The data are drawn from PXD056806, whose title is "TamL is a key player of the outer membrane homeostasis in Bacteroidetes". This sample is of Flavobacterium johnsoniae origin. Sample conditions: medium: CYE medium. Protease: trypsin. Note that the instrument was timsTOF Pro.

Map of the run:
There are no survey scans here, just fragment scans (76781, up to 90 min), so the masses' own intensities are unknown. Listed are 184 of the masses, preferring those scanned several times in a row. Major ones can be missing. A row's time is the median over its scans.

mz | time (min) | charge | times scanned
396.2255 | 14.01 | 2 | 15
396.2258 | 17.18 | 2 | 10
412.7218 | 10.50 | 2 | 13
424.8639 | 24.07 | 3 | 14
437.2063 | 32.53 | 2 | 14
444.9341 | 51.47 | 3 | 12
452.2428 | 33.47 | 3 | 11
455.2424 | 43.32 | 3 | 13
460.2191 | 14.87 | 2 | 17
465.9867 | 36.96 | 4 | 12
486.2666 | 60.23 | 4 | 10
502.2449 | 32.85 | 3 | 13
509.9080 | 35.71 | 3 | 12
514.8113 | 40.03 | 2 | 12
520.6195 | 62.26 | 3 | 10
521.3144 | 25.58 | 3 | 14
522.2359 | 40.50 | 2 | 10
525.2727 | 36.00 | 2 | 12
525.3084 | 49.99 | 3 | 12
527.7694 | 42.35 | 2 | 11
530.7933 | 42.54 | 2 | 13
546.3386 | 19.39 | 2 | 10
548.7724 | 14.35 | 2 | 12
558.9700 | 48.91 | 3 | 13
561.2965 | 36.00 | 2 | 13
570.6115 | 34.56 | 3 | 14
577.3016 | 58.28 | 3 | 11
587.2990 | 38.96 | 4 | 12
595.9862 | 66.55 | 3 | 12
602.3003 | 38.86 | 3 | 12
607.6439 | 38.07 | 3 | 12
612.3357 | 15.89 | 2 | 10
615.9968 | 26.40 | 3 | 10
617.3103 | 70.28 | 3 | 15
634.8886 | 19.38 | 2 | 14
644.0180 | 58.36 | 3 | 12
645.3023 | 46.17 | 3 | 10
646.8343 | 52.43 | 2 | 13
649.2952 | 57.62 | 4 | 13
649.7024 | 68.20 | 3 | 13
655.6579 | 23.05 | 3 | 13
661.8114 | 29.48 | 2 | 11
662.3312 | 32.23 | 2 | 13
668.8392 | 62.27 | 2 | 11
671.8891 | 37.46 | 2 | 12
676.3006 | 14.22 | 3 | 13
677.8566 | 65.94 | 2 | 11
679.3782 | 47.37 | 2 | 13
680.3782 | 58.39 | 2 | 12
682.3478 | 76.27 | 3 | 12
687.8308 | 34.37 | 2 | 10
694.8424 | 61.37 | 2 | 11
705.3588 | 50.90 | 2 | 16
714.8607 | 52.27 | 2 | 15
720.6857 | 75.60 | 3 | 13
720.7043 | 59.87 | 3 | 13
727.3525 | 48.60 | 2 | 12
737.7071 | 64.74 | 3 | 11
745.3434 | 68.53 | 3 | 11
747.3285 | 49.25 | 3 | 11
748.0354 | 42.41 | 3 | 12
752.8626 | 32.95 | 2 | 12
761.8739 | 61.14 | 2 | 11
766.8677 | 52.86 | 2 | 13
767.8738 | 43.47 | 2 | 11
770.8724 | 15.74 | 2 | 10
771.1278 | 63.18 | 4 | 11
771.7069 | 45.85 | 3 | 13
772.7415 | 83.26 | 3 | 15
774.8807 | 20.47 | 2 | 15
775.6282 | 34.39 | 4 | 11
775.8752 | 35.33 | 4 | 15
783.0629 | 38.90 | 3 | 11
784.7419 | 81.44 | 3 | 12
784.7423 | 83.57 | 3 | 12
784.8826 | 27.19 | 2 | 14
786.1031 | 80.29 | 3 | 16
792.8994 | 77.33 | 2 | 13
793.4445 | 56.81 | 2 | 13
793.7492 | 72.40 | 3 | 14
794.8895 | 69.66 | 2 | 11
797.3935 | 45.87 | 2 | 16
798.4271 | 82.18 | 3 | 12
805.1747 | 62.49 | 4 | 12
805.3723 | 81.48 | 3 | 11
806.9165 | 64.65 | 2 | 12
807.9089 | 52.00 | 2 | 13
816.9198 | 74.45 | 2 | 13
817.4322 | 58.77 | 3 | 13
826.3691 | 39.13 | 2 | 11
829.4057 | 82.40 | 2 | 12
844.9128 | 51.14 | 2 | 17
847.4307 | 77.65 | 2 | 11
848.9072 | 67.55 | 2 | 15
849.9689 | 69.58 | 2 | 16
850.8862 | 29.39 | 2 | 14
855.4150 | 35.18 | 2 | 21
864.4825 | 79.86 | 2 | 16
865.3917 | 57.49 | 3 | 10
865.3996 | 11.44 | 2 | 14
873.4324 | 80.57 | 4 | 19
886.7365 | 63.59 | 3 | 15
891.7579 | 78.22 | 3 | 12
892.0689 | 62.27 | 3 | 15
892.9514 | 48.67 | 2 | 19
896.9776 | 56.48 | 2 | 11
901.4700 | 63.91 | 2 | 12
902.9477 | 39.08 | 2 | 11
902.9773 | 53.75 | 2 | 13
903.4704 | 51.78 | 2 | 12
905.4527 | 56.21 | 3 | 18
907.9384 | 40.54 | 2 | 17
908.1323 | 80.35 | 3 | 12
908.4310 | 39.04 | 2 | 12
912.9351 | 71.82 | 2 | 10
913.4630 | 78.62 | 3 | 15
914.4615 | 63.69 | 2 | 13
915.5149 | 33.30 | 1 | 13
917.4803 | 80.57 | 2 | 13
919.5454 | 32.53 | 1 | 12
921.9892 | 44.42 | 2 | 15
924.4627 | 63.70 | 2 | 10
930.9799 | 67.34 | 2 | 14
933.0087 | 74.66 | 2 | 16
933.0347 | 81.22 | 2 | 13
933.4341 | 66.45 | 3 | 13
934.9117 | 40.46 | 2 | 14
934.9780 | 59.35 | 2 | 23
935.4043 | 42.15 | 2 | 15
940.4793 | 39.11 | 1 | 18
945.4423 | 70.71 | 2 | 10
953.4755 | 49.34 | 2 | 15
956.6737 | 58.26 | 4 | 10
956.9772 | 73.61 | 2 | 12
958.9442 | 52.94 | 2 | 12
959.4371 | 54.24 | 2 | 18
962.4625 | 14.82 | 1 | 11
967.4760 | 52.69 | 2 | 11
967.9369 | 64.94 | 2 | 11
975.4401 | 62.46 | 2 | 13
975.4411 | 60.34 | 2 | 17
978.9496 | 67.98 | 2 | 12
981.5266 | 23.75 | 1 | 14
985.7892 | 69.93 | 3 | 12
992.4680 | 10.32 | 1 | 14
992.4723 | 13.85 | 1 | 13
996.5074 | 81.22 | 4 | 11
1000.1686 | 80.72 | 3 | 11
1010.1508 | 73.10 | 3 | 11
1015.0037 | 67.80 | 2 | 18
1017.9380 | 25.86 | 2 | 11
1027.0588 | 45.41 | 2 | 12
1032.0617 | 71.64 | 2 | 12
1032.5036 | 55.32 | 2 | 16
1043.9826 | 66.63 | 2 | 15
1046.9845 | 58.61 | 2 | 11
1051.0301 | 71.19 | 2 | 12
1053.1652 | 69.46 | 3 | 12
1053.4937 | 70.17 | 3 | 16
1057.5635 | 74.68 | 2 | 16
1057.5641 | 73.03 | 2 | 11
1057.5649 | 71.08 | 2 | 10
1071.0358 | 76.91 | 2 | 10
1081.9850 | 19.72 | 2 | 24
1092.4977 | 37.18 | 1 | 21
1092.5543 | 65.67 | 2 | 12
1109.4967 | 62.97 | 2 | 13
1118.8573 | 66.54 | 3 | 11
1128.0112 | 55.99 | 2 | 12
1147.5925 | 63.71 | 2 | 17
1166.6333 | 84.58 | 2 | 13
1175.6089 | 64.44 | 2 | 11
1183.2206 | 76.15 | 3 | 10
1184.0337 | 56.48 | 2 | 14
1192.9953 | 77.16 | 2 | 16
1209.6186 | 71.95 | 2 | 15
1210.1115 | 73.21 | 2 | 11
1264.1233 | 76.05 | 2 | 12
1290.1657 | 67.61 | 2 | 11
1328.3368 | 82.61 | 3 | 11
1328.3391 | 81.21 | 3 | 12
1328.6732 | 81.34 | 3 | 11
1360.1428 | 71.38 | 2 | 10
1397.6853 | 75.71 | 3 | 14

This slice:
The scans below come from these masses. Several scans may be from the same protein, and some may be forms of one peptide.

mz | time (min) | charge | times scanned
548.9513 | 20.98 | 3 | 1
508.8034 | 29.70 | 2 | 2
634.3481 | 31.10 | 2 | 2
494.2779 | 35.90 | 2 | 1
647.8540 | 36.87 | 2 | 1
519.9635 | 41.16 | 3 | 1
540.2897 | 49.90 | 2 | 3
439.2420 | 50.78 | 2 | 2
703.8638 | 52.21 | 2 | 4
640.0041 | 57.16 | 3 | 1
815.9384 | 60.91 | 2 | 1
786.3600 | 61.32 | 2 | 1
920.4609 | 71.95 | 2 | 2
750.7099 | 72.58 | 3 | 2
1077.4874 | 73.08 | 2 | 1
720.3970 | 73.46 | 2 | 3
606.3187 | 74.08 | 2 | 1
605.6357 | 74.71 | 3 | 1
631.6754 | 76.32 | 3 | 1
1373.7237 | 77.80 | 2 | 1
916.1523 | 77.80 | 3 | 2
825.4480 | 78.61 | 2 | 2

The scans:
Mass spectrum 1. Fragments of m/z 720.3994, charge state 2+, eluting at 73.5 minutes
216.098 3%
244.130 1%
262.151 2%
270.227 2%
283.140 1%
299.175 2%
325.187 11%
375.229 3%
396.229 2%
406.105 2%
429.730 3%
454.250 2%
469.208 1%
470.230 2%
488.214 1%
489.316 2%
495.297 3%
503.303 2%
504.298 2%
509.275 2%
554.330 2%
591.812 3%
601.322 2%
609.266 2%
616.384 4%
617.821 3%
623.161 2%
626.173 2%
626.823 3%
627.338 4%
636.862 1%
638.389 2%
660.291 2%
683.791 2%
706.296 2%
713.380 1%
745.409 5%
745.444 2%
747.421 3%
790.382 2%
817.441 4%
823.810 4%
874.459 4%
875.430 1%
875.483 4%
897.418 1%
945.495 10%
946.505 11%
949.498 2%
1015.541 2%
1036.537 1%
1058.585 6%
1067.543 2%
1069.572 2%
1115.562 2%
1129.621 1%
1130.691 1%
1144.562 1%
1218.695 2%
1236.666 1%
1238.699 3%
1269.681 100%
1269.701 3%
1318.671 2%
Peaks accounted for:
ion	m/z
y2	262.151
int(IPN)	325.187
y3	375.229
b5	495.297
y4	503.303
y5	616.384
y11-NH3²⁺	626.823
y6	745.409
y7	874.459
y8	945.495
y8+i	946.505
y9	1058.585
y11	1269.681
Proposed peptide: GIPNLAEELQISR
Posterior probability: 99%
Protein: Amidohydrolase (Fjoh_2449, A5FH47)

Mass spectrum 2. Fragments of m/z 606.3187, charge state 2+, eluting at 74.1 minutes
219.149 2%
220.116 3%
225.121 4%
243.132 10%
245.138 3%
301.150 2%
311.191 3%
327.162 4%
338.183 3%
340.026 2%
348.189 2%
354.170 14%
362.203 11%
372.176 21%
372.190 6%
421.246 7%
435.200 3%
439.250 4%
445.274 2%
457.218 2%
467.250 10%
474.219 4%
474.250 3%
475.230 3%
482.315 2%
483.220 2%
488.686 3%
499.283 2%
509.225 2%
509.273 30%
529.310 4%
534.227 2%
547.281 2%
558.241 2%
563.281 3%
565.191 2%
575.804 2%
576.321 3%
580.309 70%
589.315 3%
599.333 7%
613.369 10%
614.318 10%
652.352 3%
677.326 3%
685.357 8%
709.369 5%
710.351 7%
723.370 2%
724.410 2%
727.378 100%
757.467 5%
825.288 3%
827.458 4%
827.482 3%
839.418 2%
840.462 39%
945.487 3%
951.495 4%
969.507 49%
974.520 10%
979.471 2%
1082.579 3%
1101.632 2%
Peaks accounted for:
ion	m/z
b2-H2O	225.121
b2	243.132
b3-H2O	354.170
y3	362.203
b3	372.176
b4-H2O	467.250
y4	509.273
y5-NH3	563.281
y5	580.309
b5-H2O	614.318
b6-H2O	685.357
y6-H2O	709.369
y6-NH3	710.351
y6	727.378
y7	840.462
y8-H2O	951.495
y8	969.507
y9	1082.579
Proposed peptide: ELELFAFSQK
Posterior probability: 99%
Protein: Threonine--tRNA ligase (thrS, A5FP01)

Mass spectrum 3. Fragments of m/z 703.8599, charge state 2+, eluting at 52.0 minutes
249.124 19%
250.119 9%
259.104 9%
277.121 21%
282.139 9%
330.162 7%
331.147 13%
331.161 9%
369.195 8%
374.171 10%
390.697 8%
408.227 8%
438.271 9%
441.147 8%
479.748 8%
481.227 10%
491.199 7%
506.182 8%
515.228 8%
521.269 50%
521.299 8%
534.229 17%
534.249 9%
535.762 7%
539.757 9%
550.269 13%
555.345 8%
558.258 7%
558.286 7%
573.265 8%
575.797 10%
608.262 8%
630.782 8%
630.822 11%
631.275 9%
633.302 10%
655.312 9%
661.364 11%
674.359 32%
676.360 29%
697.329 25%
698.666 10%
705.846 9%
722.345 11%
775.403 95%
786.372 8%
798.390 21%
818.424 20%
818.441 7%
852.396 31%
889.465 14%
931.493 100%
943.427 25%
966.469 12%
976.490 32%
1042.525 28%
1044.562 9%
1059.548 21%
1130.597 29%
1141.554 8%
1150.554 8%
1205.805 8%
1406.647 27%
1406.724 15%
Peaks accounted for:
ion	m/z
a2	249.124
b2-H2O	259.104
b2	277.121
b5-H2O	515.228
y10-H2O²⁺	521.269
y12-NH3²⁺	630.822
y6	674.359
y7	775.403
y9	931.493
b9-H2O	943.427
y10-NH3	1042.525
y10	1059.548
y11	1130.597
Proposed peptide: EFAQGVTPMEVAK
Posterior probability: 90%
Protein: Threonine--tRNA ligase (thrS, A5FP01)

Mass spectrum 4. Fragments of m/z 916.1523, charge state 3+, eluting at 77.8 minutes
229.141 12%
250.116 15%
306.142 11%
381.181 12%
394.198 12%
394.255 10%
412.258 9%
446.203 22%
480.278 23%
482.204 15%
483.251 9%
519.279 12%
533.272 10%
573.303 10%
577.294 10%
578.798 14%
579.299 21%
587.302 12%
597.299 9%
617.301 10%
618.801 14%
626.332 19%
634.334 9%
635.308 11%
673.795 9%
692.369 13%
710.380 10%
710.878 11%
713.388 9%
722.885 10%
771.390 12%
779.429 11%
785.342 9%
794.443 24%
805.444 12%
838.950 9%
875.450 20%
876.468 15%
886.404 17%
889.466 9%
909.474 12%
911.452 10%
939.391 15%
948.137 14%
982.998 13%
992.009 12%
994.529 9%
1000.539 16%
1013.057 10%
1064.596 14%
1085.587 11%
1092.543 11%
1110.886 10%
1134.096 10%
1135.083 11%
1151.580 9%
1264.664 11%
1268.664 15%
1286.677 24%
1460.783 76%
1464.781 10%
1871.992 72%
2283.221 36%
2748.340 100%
Peaks accounted for:
ion	m/z
int(IGLQ)	412.258
b5-H2O	446.203
y4	480.278
b6	577.294
y7	794.443
b9	875.450
y18-NH3²⁺	992.009
y18²⁺	1000.539
y20²⁺	1085.587
y10	1151.580
y11	1264.664
b13-H2O	1268.664
b13	1286.677
y13	1460.783
b15-H2O	1464.781
y17	1871.992
y21	2283.221
Proposed peptide: SGFTAIGLQPNSLPVIDNQSQVSFVK
Posterior probability: 90%
Protein: Amidohydrolase (Fjoh_2449, A5FH47)

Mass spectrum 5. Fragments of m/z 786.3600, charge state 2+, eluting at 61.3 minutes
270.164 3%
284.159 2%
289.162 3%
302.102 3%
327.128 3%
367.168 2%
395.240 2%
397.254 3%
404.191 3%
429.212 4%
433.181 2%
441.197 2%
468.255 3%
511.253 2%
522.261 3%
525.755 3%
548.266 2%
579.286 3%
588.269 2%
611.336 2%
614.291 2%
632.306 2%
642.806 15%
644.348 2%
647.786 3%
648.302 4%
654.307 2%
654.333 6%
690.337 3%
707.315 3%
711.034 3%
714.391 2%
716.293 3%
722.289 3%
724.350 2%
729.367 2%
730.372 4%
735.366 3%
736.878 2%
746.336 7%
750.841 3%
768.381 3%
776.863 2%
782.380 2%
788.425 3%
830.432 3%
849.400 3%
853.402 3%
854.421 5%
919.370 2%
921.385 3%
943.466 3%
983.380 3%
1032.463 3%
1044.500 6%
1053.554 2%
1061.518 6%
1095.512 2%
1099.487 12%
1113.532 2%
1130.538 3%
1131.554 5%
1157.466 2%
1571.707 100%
Peaks accounted for:
ion	m/z
b4-H2O	327.128
b6	588.269
y10²⁺	614.291
y11²⁺	642.806
b12²⁺	647.786
y12²⁺	707.315
y13²⁺	750.841
y6	782.380
y7	853.402
b9	919.370
b10	1032.463
y9	1099.487
p	1571.707
Proposed peptide: ASEGKDMAELFDMK
Posterior probability: 99%
Protein: Amidohydrolase (Fjoh_2449, A5FH47)

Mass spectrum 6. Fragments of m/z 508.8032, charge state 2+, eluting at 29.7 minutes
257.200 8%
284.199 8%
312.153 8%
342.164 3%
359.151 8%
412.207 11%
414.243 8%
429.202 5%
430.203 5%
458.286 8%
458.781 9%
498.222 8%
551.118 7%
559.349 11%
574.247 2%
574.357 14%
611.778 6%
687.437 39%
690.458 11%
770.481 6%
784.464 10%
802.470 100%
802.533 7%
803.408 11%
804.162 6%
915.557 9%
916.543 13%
Peaks accounted for:
ion	m/z
y2-H2O	257.200
b3-H2O	312.153
int(DLEA)	429.202
y8²⁺	458.286
y5	574.357
y6	687.437
y7-H2O	784.464
y7	802.470
y8	915.557
Proposed peptide: TLDLEAVKK
Posterior probability: 99%
Protein: Catalase-peroxidase (katG, A5FD11)

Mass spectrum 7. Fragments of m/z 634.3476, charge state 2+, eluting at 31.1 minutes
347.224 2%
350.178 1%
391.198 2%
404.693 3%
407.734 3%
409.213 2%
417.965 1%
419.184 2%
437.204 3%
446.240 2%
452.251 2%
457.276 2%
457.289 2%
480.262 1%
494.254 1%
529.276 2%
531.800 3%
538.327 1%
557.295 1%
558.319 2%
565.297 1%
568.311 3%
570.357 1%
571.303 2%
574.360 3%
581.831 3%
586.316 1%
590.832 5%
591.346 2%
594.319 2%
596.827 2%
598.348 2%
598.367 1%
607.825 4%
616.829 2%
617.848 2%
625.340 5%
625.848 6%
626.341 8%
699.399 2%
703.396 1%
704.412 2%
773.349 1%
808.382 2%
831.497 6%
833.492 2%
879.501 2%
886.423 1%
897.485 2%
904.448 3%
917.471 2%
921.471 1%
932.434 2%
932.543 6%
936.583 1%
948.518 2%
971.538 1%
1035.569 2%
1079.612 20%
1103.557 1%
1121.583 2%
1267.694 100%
Peaks accounted for:
ion	m/z
y3	347.224
b7²⁺	404.693
y7-NH3²⁺	407.734
b4	437.204
y9-NH3²⁺	531.800
b5	565.297
y5	574.360
y10-H2O²⁺	581.831
y10²⁺	590.832
p-H2O²⁺	625.340
y6	703.396
b7	808.382
y7	831.497
b8-NH3	904.448
b8	921.471
y8	932.543
y9	1079.612
b10-H2O	1103.557
b10	1121.583
p	1267.694
Proposed peptide: STFTKENILSK
Posterior probability: 99%
Protein: Amidohydrolase (Fjoh_2449, A5FH47)

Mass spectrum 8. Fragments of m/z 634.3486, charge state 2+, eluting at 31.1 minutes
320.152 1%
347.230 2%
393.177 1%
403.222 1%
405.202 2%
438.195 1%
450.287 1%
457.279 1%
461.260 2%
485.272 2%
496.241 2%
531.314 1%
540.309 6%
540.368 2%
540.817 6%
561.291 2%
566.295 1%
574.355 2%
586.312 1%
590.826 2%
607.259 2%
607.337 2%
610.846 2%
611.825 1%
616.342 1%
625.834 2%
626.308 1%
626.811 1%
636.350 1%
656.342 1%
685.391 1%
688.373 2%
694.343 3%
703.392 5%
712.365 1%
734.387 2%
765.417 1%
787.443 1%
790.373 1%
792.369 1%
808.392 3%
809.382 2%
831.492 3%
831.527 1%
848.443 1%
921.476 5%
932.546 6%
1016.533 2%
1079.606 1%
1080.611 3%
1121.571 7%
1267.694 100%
The same precursor as scan 7 and at about the same time. Recurring here: scan 7's b10, y3, y5, y6, y7, y8, y9 and y10²⁺.
Peaks accounted for:
ion	m/z
y3	347.230
int(KENI)	485.272
y9²⁺	540.309
b10²⁺	561.291
y5	574.355
y10²⁺	590.826
p-NH3²⁺	625.834
y6-H2O	685.391
b6	694.343
y6	703.392
b7-H2O	790.373
b7	808.392
y7	831.492
b8	921.476
y8	932.546
b9-H2O	1016.533
y9	1079.606
b10	1121.571
p	1267.694
Proposed peptide: STFTKENILSK
Posterior probability: 99%
Protein: Amidohydrolase (Fjoh_2449, A5FH47)

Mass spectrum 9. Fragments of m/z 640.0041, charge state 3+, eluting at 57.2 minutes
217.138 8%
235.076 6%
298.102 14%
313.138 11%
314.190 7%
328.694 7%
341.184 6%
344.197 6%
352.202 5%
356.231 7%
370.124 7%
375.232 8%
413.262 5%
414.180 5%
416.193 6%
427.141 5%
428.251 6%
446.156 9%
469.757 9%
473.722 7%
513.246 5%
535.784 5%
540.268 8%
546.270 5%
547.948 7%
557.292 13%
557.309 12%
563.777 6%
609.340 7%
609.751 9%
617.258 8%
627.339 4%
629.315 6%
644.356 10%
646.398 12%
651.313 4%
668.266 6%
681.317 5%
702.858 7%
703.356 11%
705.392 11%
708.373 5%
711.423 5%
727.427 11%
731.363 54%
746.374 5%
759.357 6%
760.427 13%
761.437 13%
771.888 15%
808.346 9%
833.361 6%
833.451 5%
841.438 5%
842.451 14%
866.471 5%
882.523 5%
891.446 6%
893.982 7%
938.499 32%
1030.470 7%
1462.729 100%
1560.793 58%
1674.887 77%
Peaks accounted for:
ion	m/z
a2	217.138
y3	375.232
y11-H2O²⁺	629.315
y6	646.398
y12²⁺	702.858
y12²⁺+i	703.356
y13²⁺	731.363
y7	760.427
y14-H2O²⁺	771.888
y16²⁺	893.982
b9	1030.470
y14	1560.793
Proposed peptide: MLIVGEEEEKNGTISIR
Posterior probability: 99%
Protein: Threonine--tRNA ligase (thrS, A5FP01)

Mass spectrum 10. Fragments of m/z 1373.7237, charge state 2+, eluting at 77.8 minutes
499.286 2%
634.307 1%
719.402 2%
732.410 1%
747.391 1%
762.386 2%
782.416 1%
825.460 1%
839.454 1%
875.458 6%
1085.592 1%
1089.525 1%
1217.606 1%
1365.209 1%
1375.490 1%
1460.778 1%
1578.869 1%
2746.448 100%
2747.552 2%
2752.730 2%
The same neutral mass as scan 4, at another charge and at about the same time. The peaks in common include that scan's b9, y13 and y20²⁺.
Peaks accounted for:
ion	m/z
b8	747.391
b9	875.458
y20²⁺	1085.592
p-NH3²⁺	1365.209
y13	1460.778
b16-NH3	1578.869
p	2746.448
Proposed peptide: SGFTAIGLQPNSLPVIDNQSQVSFVK
Posterior probability: 60%
Protein: Amidohydrolase (Fjoh_2449, A5FH47), if the peptide is right

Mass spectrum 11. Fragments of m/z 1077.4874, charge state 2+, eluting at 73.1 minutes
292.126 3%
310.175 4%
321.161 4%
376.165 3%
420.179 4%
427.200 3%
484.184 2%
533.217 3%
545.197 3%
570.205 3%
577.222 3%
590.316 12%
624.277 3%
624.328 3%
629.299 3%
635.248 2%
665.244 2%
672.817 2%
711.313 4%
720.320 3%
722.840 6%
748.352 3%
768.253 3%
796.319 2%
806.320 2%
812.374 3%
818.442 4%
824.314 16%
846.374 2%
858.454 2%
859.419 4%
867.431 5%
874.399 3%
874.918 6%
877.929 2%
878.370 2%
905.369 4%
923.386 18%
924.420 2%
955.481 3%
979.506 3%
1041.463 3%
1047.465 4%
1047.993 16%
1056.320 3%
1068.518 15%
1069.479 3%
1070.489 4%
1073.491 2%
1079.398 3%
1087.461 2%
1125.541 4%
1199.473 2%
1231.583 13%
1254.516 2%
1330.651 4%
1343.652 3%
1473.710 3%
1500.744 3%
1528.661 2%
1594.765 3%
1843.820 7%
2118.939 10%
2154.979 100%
Peaks accounted for:
ion	m/z
b3	292.126
y5	590.316
a8	796.319
b8-H2O	806.320
b8	824.314
y15²⁺	874.399
b9-H2O	905.369
b9	923.386
y9	1068.518
y10	1231.583
y11	1330.651
y13	1500.744
Proposed peptide: SGFDC[+57.0215]SGLVYTTFESENIK
Posterior probability: 90%
Protein: NlpC/P60 family protein (SAMN05444388_101515, A0A1M5GQA4)

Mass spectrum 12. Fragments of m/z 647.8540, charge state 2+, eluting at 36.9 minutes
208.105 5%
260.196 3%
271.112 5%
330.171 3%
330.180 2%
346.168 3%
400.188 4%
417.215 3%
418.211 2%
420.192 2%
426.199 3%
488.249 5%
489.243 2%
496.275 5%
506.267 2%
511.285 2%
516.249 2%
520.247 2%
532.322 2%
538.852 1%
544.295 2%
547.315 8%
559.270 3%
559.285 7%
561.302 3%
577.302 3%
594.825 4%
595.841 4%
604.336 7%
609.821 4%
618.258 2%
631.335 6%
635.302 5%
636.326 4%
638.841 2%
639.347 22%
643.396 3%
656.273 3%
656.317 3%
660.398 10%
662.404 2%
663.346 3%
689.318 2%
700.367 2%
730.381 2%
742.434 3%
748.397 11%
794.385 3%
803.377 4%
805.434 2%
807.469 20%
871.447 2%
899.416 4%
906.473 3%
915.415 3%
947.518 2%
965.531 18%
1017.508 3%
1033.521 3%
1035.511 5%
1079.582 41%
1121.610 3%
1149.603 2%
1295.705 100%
Peaks accounted for:
ion	m/z
y2	260.196
b3	330.180
b4-NH3	400.188
b4	417.215
int(NSAF)	420.192
b5	488.249
y5	547.315
y11²⁺	604.336
p-H2O²⁺	638.841
p-NH3²⁺	639.347
y6	660.398
b7-H2O	730.381
b7	748.397
b8	805.434
y7	807.469
b9	906.473
y9-H2O	947.518
y9	965.531
b10-H2O	1017.508
b10	1035.511
y10	1079.582
Proposed peptide: SKNSAFLGTEIK
Posterior probability: 50%
Alternatives: SKNSAFLGTELK [50%]
These differ only by I and L, which have the same mass.
Protein: Amidohydrolase (Fjoh_2449, A5FH47)

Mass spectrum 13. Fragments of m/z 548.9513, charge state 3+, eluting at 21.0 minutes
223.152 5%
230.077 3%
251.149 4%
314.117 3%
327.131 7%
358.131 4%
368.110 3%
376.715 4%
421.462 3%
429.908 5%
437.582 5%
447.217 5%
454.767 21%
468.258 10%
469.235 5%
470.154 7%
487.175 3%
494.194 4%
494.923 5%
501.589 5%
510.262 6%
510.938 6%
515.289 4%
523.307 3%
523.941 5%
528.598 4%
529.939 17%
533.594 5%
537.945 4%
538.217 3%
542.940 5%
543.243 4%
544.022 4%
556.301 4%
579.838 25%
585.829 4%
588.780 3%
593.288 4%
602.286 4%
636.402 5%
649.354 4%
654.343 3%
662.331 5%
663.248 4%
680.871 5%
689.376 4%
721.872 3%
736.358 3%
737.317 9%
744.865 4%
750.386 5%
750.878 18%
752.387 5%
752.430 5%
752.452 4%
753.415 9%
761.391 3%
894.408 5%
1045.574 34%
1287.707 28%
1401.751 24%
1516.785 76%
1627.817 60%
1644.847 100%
Peaks accounted for:
ion	m/z
int(DN)	230.077
int(LH)	251.149
b4	358.131
y6²⁺	376.715
b8²⁺	447.217
y7²⁺	454.767
b5-NH3	470.154
b5	487.175
p-H2O³⁺	542.940
y4	556.301
y9²⁺	579.838
b11-NH3²⁺	602.286
b7	737.317
y12-NH3²⁺	750.386
y6	752.430
y8	1045.574
y10	1287.707
y11	1401.751
y12	1516.785
Proposed peptide: GADNELHRPVMIHR
Posterior probability: 99%
Protein: Threonine--tRNA ligase (thrS, A5FP01)

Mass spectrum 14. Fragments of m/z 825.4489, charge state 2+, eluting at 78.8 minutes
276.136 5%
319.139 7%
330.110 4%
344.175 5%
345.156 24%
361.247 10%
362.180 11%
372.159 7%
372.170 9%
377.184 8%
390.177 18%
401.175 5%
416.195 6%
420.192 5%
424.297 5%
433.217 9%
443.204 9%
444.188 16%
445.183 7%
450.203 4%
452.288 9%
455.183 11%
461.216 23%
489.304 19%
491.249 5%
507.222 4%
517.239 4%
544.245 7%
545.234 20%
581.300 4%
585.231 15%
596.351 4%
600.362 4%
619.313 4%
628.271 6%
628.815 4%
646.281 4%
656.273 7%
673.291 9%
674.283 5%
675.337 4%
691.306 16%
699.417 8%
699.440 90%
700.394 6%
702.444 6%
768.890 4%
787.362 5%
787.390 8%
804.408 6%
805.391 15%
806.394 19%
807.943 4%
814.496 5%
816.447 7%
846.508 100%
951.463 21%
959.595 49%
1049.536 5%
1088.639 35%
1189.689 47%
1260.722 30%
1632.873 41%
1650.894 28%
Peaks accounted for:
ion	m/z
int(GFA)	276.136
int(NGF)	319.139
y3	361.247
b4-H2O	372.170
int(GFAT)	377.184
b4	390.177
a5	433.217
b5-H2O	443.204
b5-NH3	444.188
int(PIGAL)	452.288
b5	461.216
y5	489.304
int(TEIF)	491.249
b6-NH3	545.234
b7-H2O	673.291
b7-NH3	674.283
b7	691.306
y7	699.440
b8-NH3	787.362
p-H2O²⁺	816.447
y8	846.508
b9	951.463
y9	959.595
y10	1088.639
y11	1189.689
y12	1260.722
Proposed peptide: ANGFATEIFPIGALTK
Posterior probability: 99%
Protein: Amidohydrolase (Fjoh_2449, A5FH47)

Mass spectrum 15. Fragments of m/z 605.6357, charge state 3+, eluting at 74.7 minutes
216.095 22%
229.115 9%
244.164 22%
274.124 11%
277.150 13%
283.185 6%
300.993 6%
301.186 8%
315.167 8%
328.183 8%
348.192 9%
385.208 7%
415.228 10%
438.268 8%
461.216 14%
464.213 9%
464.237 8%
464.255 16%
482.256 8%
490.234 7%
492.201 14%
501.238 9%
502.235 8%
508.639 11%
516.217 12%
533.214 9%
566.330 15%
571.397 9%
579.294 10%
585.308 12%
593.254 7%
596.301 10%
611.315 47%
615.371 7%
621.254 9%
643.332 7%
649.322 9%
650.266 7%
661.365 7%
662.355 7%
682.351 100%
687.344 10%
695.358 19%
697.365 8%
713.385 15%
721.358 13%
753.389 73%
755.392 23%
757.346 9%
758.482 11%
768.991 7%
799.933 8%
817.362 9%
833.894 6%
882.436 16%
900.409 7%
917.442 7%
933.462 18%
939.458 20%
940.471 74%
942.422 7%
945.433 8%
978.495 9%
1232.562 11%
Peaks accounted for:
ion	m/z
y2	244.164
y3	301.186
int(NTV)	315.167
int(VVE)	328.183
b6-H2O	566.330
y5	611.315
y6	682.351
b7	713.385
y7	753.389
y8	882.436
b9	933.462
y9	939.458
Proposed peptide: GLNTVVEYGEAAFYGPK
Posterior probability: 99%
Protein: Threonine--tRNA ligase (thrS, A5FP01)

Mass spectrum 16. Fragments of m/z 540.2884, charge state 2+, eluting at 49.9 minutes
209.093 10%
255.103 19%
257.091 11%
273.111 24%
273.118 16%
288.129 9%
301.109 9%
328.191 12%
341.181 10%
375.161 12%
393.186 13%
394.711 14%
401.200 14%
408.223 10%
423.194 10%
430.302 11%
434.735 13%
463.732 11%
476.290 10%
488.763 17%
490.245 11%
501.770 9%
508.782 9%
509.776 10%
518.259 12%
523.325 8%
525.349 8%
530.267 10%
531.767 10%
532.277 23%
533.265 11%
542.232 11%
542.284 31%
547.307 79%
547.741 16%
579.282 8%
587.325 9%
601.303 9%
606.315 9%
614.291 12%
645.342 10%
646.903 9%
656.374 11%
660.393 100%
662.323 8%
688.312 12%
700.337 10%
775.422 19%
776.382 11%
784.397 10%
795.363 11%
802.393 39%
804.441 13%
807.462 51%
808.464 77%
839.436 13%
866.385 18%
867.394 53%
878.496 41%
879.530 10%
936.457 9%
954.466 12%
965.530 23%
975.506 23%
Peaks accounted for:
ion	m/z
b3	273.118
int(LGTE)	401.200
b5	533.265
y5	547.307
y6	660.393
y7	807.462
y8	878.496
y9	965.530
Proposed peptide: NSAFLGTEIK
Posterior probability: 50%
Alternatives: NSAFLGTELK [50%]
These differ only by I and L, which have the same mass.
Protein: Amidohydrolase (Fjoh_2449, A5FH47)

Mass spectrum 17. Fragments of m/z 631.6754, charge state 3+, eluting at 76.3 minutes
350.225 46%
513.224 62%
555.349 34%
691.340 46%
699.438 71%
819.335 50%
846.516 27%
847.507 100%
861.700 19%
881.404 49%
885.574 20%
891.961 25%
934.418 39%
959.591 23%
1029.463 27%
Relative to scan 14, this peptide measures about 243.12 Da heavier. Recurring here: scan 14's y7, y8 and y9. Moved by the same mass: that scan's b7 to 934.418 (b9 here).
Peaks accounted for:
ion	m/z
y7²⁺	350.225
y7	699.438
y8	846.516
b9	934.418
y9	959.591
Proposed peptide: NKAN[+0.9840]GFATEIFPIGALTK
Posterior probability: 50%
Alternatives: N[+0.9840]KANGFATEIFPIGALTK [5%]
Protein: Amidohydrolase (Fjoh_2449, A5FH47), if the peptide is right

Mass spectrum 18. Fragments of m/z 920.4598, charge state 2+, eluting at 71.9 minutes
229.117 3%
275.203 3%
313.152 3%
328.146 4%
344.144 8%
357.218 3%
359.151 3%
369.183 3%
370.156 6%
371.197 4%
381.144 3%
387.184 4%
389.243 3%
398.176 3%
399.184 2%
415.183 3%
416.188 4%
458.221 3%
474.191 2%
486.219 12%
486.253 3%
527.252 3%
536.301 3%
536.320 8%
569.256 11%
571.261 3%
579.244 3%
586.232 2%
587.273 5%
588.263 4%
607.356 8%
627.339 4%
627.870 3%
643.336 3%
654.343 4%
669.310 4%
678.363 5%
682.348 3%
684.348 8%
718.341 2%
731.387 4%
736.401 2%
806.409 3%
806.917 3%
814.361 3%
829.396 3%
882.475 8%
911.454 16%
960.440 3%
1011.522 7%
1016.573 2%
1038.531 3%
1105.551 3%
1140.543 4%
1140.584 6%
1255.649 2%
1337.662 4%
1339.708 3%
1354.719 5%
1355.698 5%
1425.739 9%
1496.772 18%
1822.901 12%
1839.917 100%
Peaks accounted for:
ion	m/z
b2	229.117
y2	275.203
b3	344.144
y3	389.243
b4	415.183
a5	458.221
b5	486.219
y4	536.320
b6-H2O	569.256
b6	587.273
y5	607.356
y10²⁺	627.339
b7-H2O	682.348
y14²⁺	806.409
y14²⁺+i	806.917
b8	829.396
y7	882.475
p-H2O²⁺	911.454
y8	1011.522
y9	1140.584
y11-NH3	1337.662
y11	1354.719
y12	1425.739
y13	1496.772
p	1839.917
Proposed peptide: DLDAATLEEFQAFNKK
Posterior probability: 99%
Protein: Predicted Zn-dependent peptidase (SAMN05444388_101390, A0A1M6R2U3)

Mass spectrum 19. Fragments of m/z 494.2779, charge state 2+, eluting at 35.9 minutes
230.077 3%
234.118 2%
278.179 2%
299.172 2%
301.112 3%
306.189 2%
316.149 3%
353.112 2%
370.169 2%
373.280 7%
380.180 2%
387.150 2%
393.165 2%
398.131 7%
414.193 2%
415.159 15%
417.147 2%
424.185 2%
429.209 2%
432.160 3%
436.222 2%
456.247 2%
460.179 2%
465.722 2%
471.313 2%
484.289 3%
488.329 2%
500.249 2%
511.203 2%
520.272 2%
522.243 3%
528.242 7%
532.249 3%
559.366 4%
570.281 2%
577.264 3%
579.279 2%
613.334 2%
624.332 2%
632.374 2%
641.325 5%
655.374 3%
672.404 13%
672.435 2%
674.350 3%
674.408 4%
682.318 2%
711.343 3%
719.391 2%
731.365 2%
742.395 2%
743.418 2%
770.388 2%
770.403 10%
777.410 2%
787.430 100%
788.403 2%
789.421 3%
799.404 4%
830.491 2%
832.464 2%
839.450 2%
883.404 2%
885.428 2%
Peaks accounted for:
ion	m/z
int(DN)	230.077
int(ANL)	299.172
int(DNA)	301.112
b3	316.149
y3	373.280
int(DNAN)	415.159
y6-NH3	655.374
y6	672.404
b7-NH3	711.343
y7-NH3	770.403
y7	787.430
Proposed peptide: SIDNANLLK
Posterior probability: 40%
Alternatives: SIDNANILK [40%]
These differ only by I and L, which have the same mass.
Protein: Amidohydrolase (Fjoh_2449, A5FH47)

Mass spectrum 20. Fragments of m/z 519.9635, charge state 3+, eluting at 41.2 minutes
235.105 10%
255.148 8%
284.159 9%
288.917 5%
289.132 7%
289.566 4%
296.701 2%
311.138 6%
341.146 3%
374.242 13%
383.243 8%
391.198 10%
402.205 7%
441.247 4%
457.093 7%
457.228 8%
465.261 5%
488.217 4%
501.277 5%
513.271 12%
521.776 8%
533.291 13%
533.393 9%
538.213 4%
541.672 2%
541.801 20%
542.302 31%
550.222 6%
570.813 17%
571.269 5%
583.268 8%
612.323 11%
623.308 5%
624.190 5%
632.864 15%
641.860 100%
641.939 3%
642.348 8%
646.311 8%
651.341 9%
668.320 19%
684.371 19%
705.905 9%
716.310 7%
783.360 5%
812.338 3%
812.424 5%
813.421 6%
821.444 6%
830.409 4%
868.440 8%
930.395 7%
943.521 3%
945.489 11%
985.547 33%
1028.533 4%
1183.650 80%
Peaks accounted for:
ion	m/z
b7-H2O²⁺	383.243
y9-NH3²⁺	533.291
y9²⁺	541.801
y11-H2O²⁺	632.864
y11²⁺	641.860
y12²⁺	705.905
y8	985.547
y10	1183.650
Proposed peptide: FKVTPPLRTEVDR
Posterior probability: 90%
Protein: Amidohydrolase (Fjoh_2449, A5FH47)

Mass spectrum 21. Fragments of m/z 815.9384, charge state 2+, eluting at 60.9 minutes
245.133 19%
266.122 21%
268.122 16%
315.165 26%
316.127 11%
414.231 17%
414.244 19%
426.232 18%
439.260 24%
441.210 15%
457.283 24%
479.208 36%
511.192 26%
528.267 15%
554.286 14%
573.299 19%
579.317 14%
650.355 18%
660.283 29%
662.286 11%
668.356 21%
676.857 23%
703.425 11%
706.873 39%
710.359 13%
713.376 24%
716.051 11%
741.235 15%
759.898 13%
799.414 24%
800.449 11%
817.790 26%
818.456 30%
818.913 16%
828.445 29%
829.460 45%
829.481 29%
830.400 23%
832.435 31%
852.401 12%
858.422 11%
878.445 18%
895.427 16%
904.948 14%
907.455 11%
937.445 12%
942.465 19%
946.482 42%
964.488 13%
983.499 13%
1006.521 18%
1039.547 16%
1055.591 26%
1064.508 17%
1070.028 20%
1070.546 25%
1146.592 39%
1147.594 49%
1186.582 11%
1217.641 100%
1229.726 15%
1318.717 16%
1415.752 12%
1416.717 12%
Peaks accounted for:
ion	m/z
b3	315.165
b4	414.231
b6-H2O	554.286
b7-NH3	668.356
y13-H2O²⁺	706.873
y7	832.435
y8	946.482
y10	1146.592
y10+i	1147.594
y11	1217.641
Proposed peptide: TVNVASLNETLEVNK
Posterior probability: 90%
Protein: Uncharacterized protein (SAMN05444388_11653, A0A1M5V920)

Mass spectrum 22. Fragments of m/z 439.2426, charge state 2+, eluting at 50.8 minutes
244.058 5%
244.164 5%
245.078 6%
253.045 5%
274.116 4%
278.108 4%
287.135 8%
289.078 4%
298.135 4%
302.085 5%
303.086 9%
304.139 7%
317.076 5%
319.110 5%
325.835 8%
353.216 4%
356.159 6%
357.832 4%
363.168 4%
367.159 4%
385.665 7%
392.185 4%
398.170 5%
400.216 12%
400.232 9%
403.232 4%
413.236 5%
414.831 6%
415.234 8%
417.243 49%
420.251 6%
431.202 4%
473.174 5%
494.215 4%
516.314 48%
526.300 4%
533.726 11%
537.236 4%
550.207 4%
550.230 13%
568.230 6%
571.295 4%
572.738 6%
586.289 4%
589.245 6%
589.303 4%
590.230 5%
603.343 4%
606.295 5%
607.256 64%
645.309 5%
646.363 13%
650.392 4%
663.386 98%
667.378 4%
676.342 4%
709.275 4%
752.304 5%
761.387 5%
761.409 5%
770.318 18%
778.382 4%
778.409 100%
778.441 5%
Peaks accounted for:
ion	m/z
y2-NH3	287.135
y3-NH3	400.216
y3	417.243
y4	516.314
y5-NH3	646.363
y5	663.386
y6-NH3	761.387
y6	778.409
Proposed peptide: VDFVLER
Posterior probability: 98%
Protein: Phospholipid/cholesterol/gamma-HCH transport system ATP-binding protein (SAMN05444388_103436, A0A1M5LER4)

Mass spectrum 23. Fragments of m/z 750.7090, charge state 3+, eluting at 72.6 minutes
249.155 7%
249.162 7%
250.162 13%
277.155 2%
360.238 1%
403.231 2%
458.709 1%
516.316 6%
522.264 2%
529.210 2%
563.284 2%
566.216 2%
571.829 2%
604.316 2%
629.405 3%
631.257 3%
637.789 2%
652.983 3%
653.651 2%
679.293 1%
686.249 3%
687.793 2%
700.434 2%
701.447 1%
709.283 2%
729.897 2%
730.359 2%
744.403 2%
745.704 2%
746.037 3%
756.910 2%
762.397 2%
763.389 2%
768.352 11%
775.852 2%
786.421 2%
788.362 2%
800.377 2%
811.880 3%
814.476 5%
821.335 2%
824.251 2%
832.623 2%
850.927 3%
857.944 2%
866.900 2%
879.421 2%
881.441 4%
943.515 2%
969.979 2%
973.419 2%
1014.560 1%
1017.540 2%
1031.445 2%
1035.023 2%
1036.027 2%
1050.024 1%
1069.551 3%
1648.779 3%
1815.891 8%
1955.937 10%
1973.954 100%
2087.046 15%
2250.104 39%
Peaks accounted for:
ion	m/z
a2	249.162
b2	277.155
y4	403.231
y5	516.316
y11²⁺	571.829
y6	629.405
b6	679.293
y7	700.434
b13²⁺	775.852
y14²⁺	786.421
y8	814.476
y15²⁺	850.927
y9	943.515
y10	1014.560
y19-H2O²⁺	1035.023
y16	1815.891
y18-H2O	1955.937
y18	1973.954
y19	2087.046
p	2250.104
Proposed peptide: YIGTDENWEKAENAIINAAK
Posterior probability: 99%
Protein: Threonine--tRNA ligase (thrS, A5FP01)

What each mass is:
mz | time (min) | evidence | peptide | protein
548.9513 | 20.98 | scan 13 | GADNELHRPVMIHR | thrS
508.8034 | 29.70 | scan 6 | TLDLEAVKK | katG
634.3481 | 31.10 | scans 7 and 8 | STFTKENILSK | Amidohydrolase (A5FH47)
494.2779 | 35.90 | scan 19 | SIDNANLLK (I or L uncertain) | Amidohydrolase (A5FH47)
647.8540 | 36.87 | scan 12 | SKNSAFLGTEIK (I or L uncertain) | Amidohydrolase (A5FH47)
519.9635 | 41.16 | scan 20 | FKVTPPLRTEVDR | Amidohydrolase (A5FH47)
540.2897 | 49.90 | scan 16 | NSAFLGTEIK (I or L uncertain) | Amidohydrolase (A5FH47)
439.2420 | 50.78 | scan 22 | VDFVLER | Phospholipid/cholesterol/gamma-HCH transport system ATP-binding protein (A0A1M5LER4)
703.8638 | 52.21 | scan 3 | EFAQGVTPMEVAK | thrS
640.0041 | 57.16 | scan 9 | MLIVGEEEEKNGTISIR | thrS
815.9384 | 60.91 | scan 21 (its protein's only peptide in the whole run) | TVNVASLNETLEVNK | Uncharacterized protein (A0A1M5V920) (rests on one peptide)
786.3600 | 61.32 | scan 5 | ASEGKDMAELFDMK | Amidohydrolase (A5FH47)
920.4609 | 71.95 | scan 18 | DLDAATLEEFQAFNKK | Predicted Zn-dependent peptidase (A0A1M6R2U3)
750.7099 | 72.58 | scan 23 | YIGTDENWEKAENAIINAAK | thrS
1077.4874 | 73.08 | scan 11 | SGFDC[+57.0215]SGLVYTTFESENIK | NlpC/P60 family protein (A0A1M5GQA4)
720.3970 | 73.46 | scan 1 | GIPNLAEELQISR | Amidohydrolase (A5FH47)
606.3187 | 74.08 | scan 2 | ELELFAFSQK | thrS
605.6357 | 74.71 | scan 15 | GLNTVVEYGEAAFYGPK | thrS
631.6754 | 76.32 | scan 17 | NKAN[+0.9840]GFATEIFPIGALTK (uncertain) | Amidohydrolase (A5FH47), if the peptide is right
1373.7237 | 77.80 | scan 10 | SGFTAIGLQPNSLPVIDNQSQVSFVK (uncertain) | Amidohydrolase (A5FH47), if the peptide is right
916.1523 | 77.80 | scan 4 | SGFTAIGLQPNSLPVIDNQSQVSFVK | Amidohydrolase (A5FH47)
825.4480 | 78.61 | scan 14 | ANGFATEIFPIGALTK | Amidohydrolase (A5FH47)

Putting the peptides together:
- Scans 1, 4, 5, 7, 8, 12, 14, 16, 19 and 20: 9 peptides of Amidohydrolase (Fjoh_2449, A5FH47). These scans cover residues 85-110, 113-142, 155-163, 204-216, 275-287 and 379-401 of its 416 residues. Scans 10 and 17 may belong here too.
- Scans 2, 3, 9, 13, 15 and 23: 6 peptides of Threonine--tRNA ligase (thrS, A5FP01). These scans cover residues 13-25, 247-256, 432-451, 454-470, 504-517 and 598-614 of its 648 residues.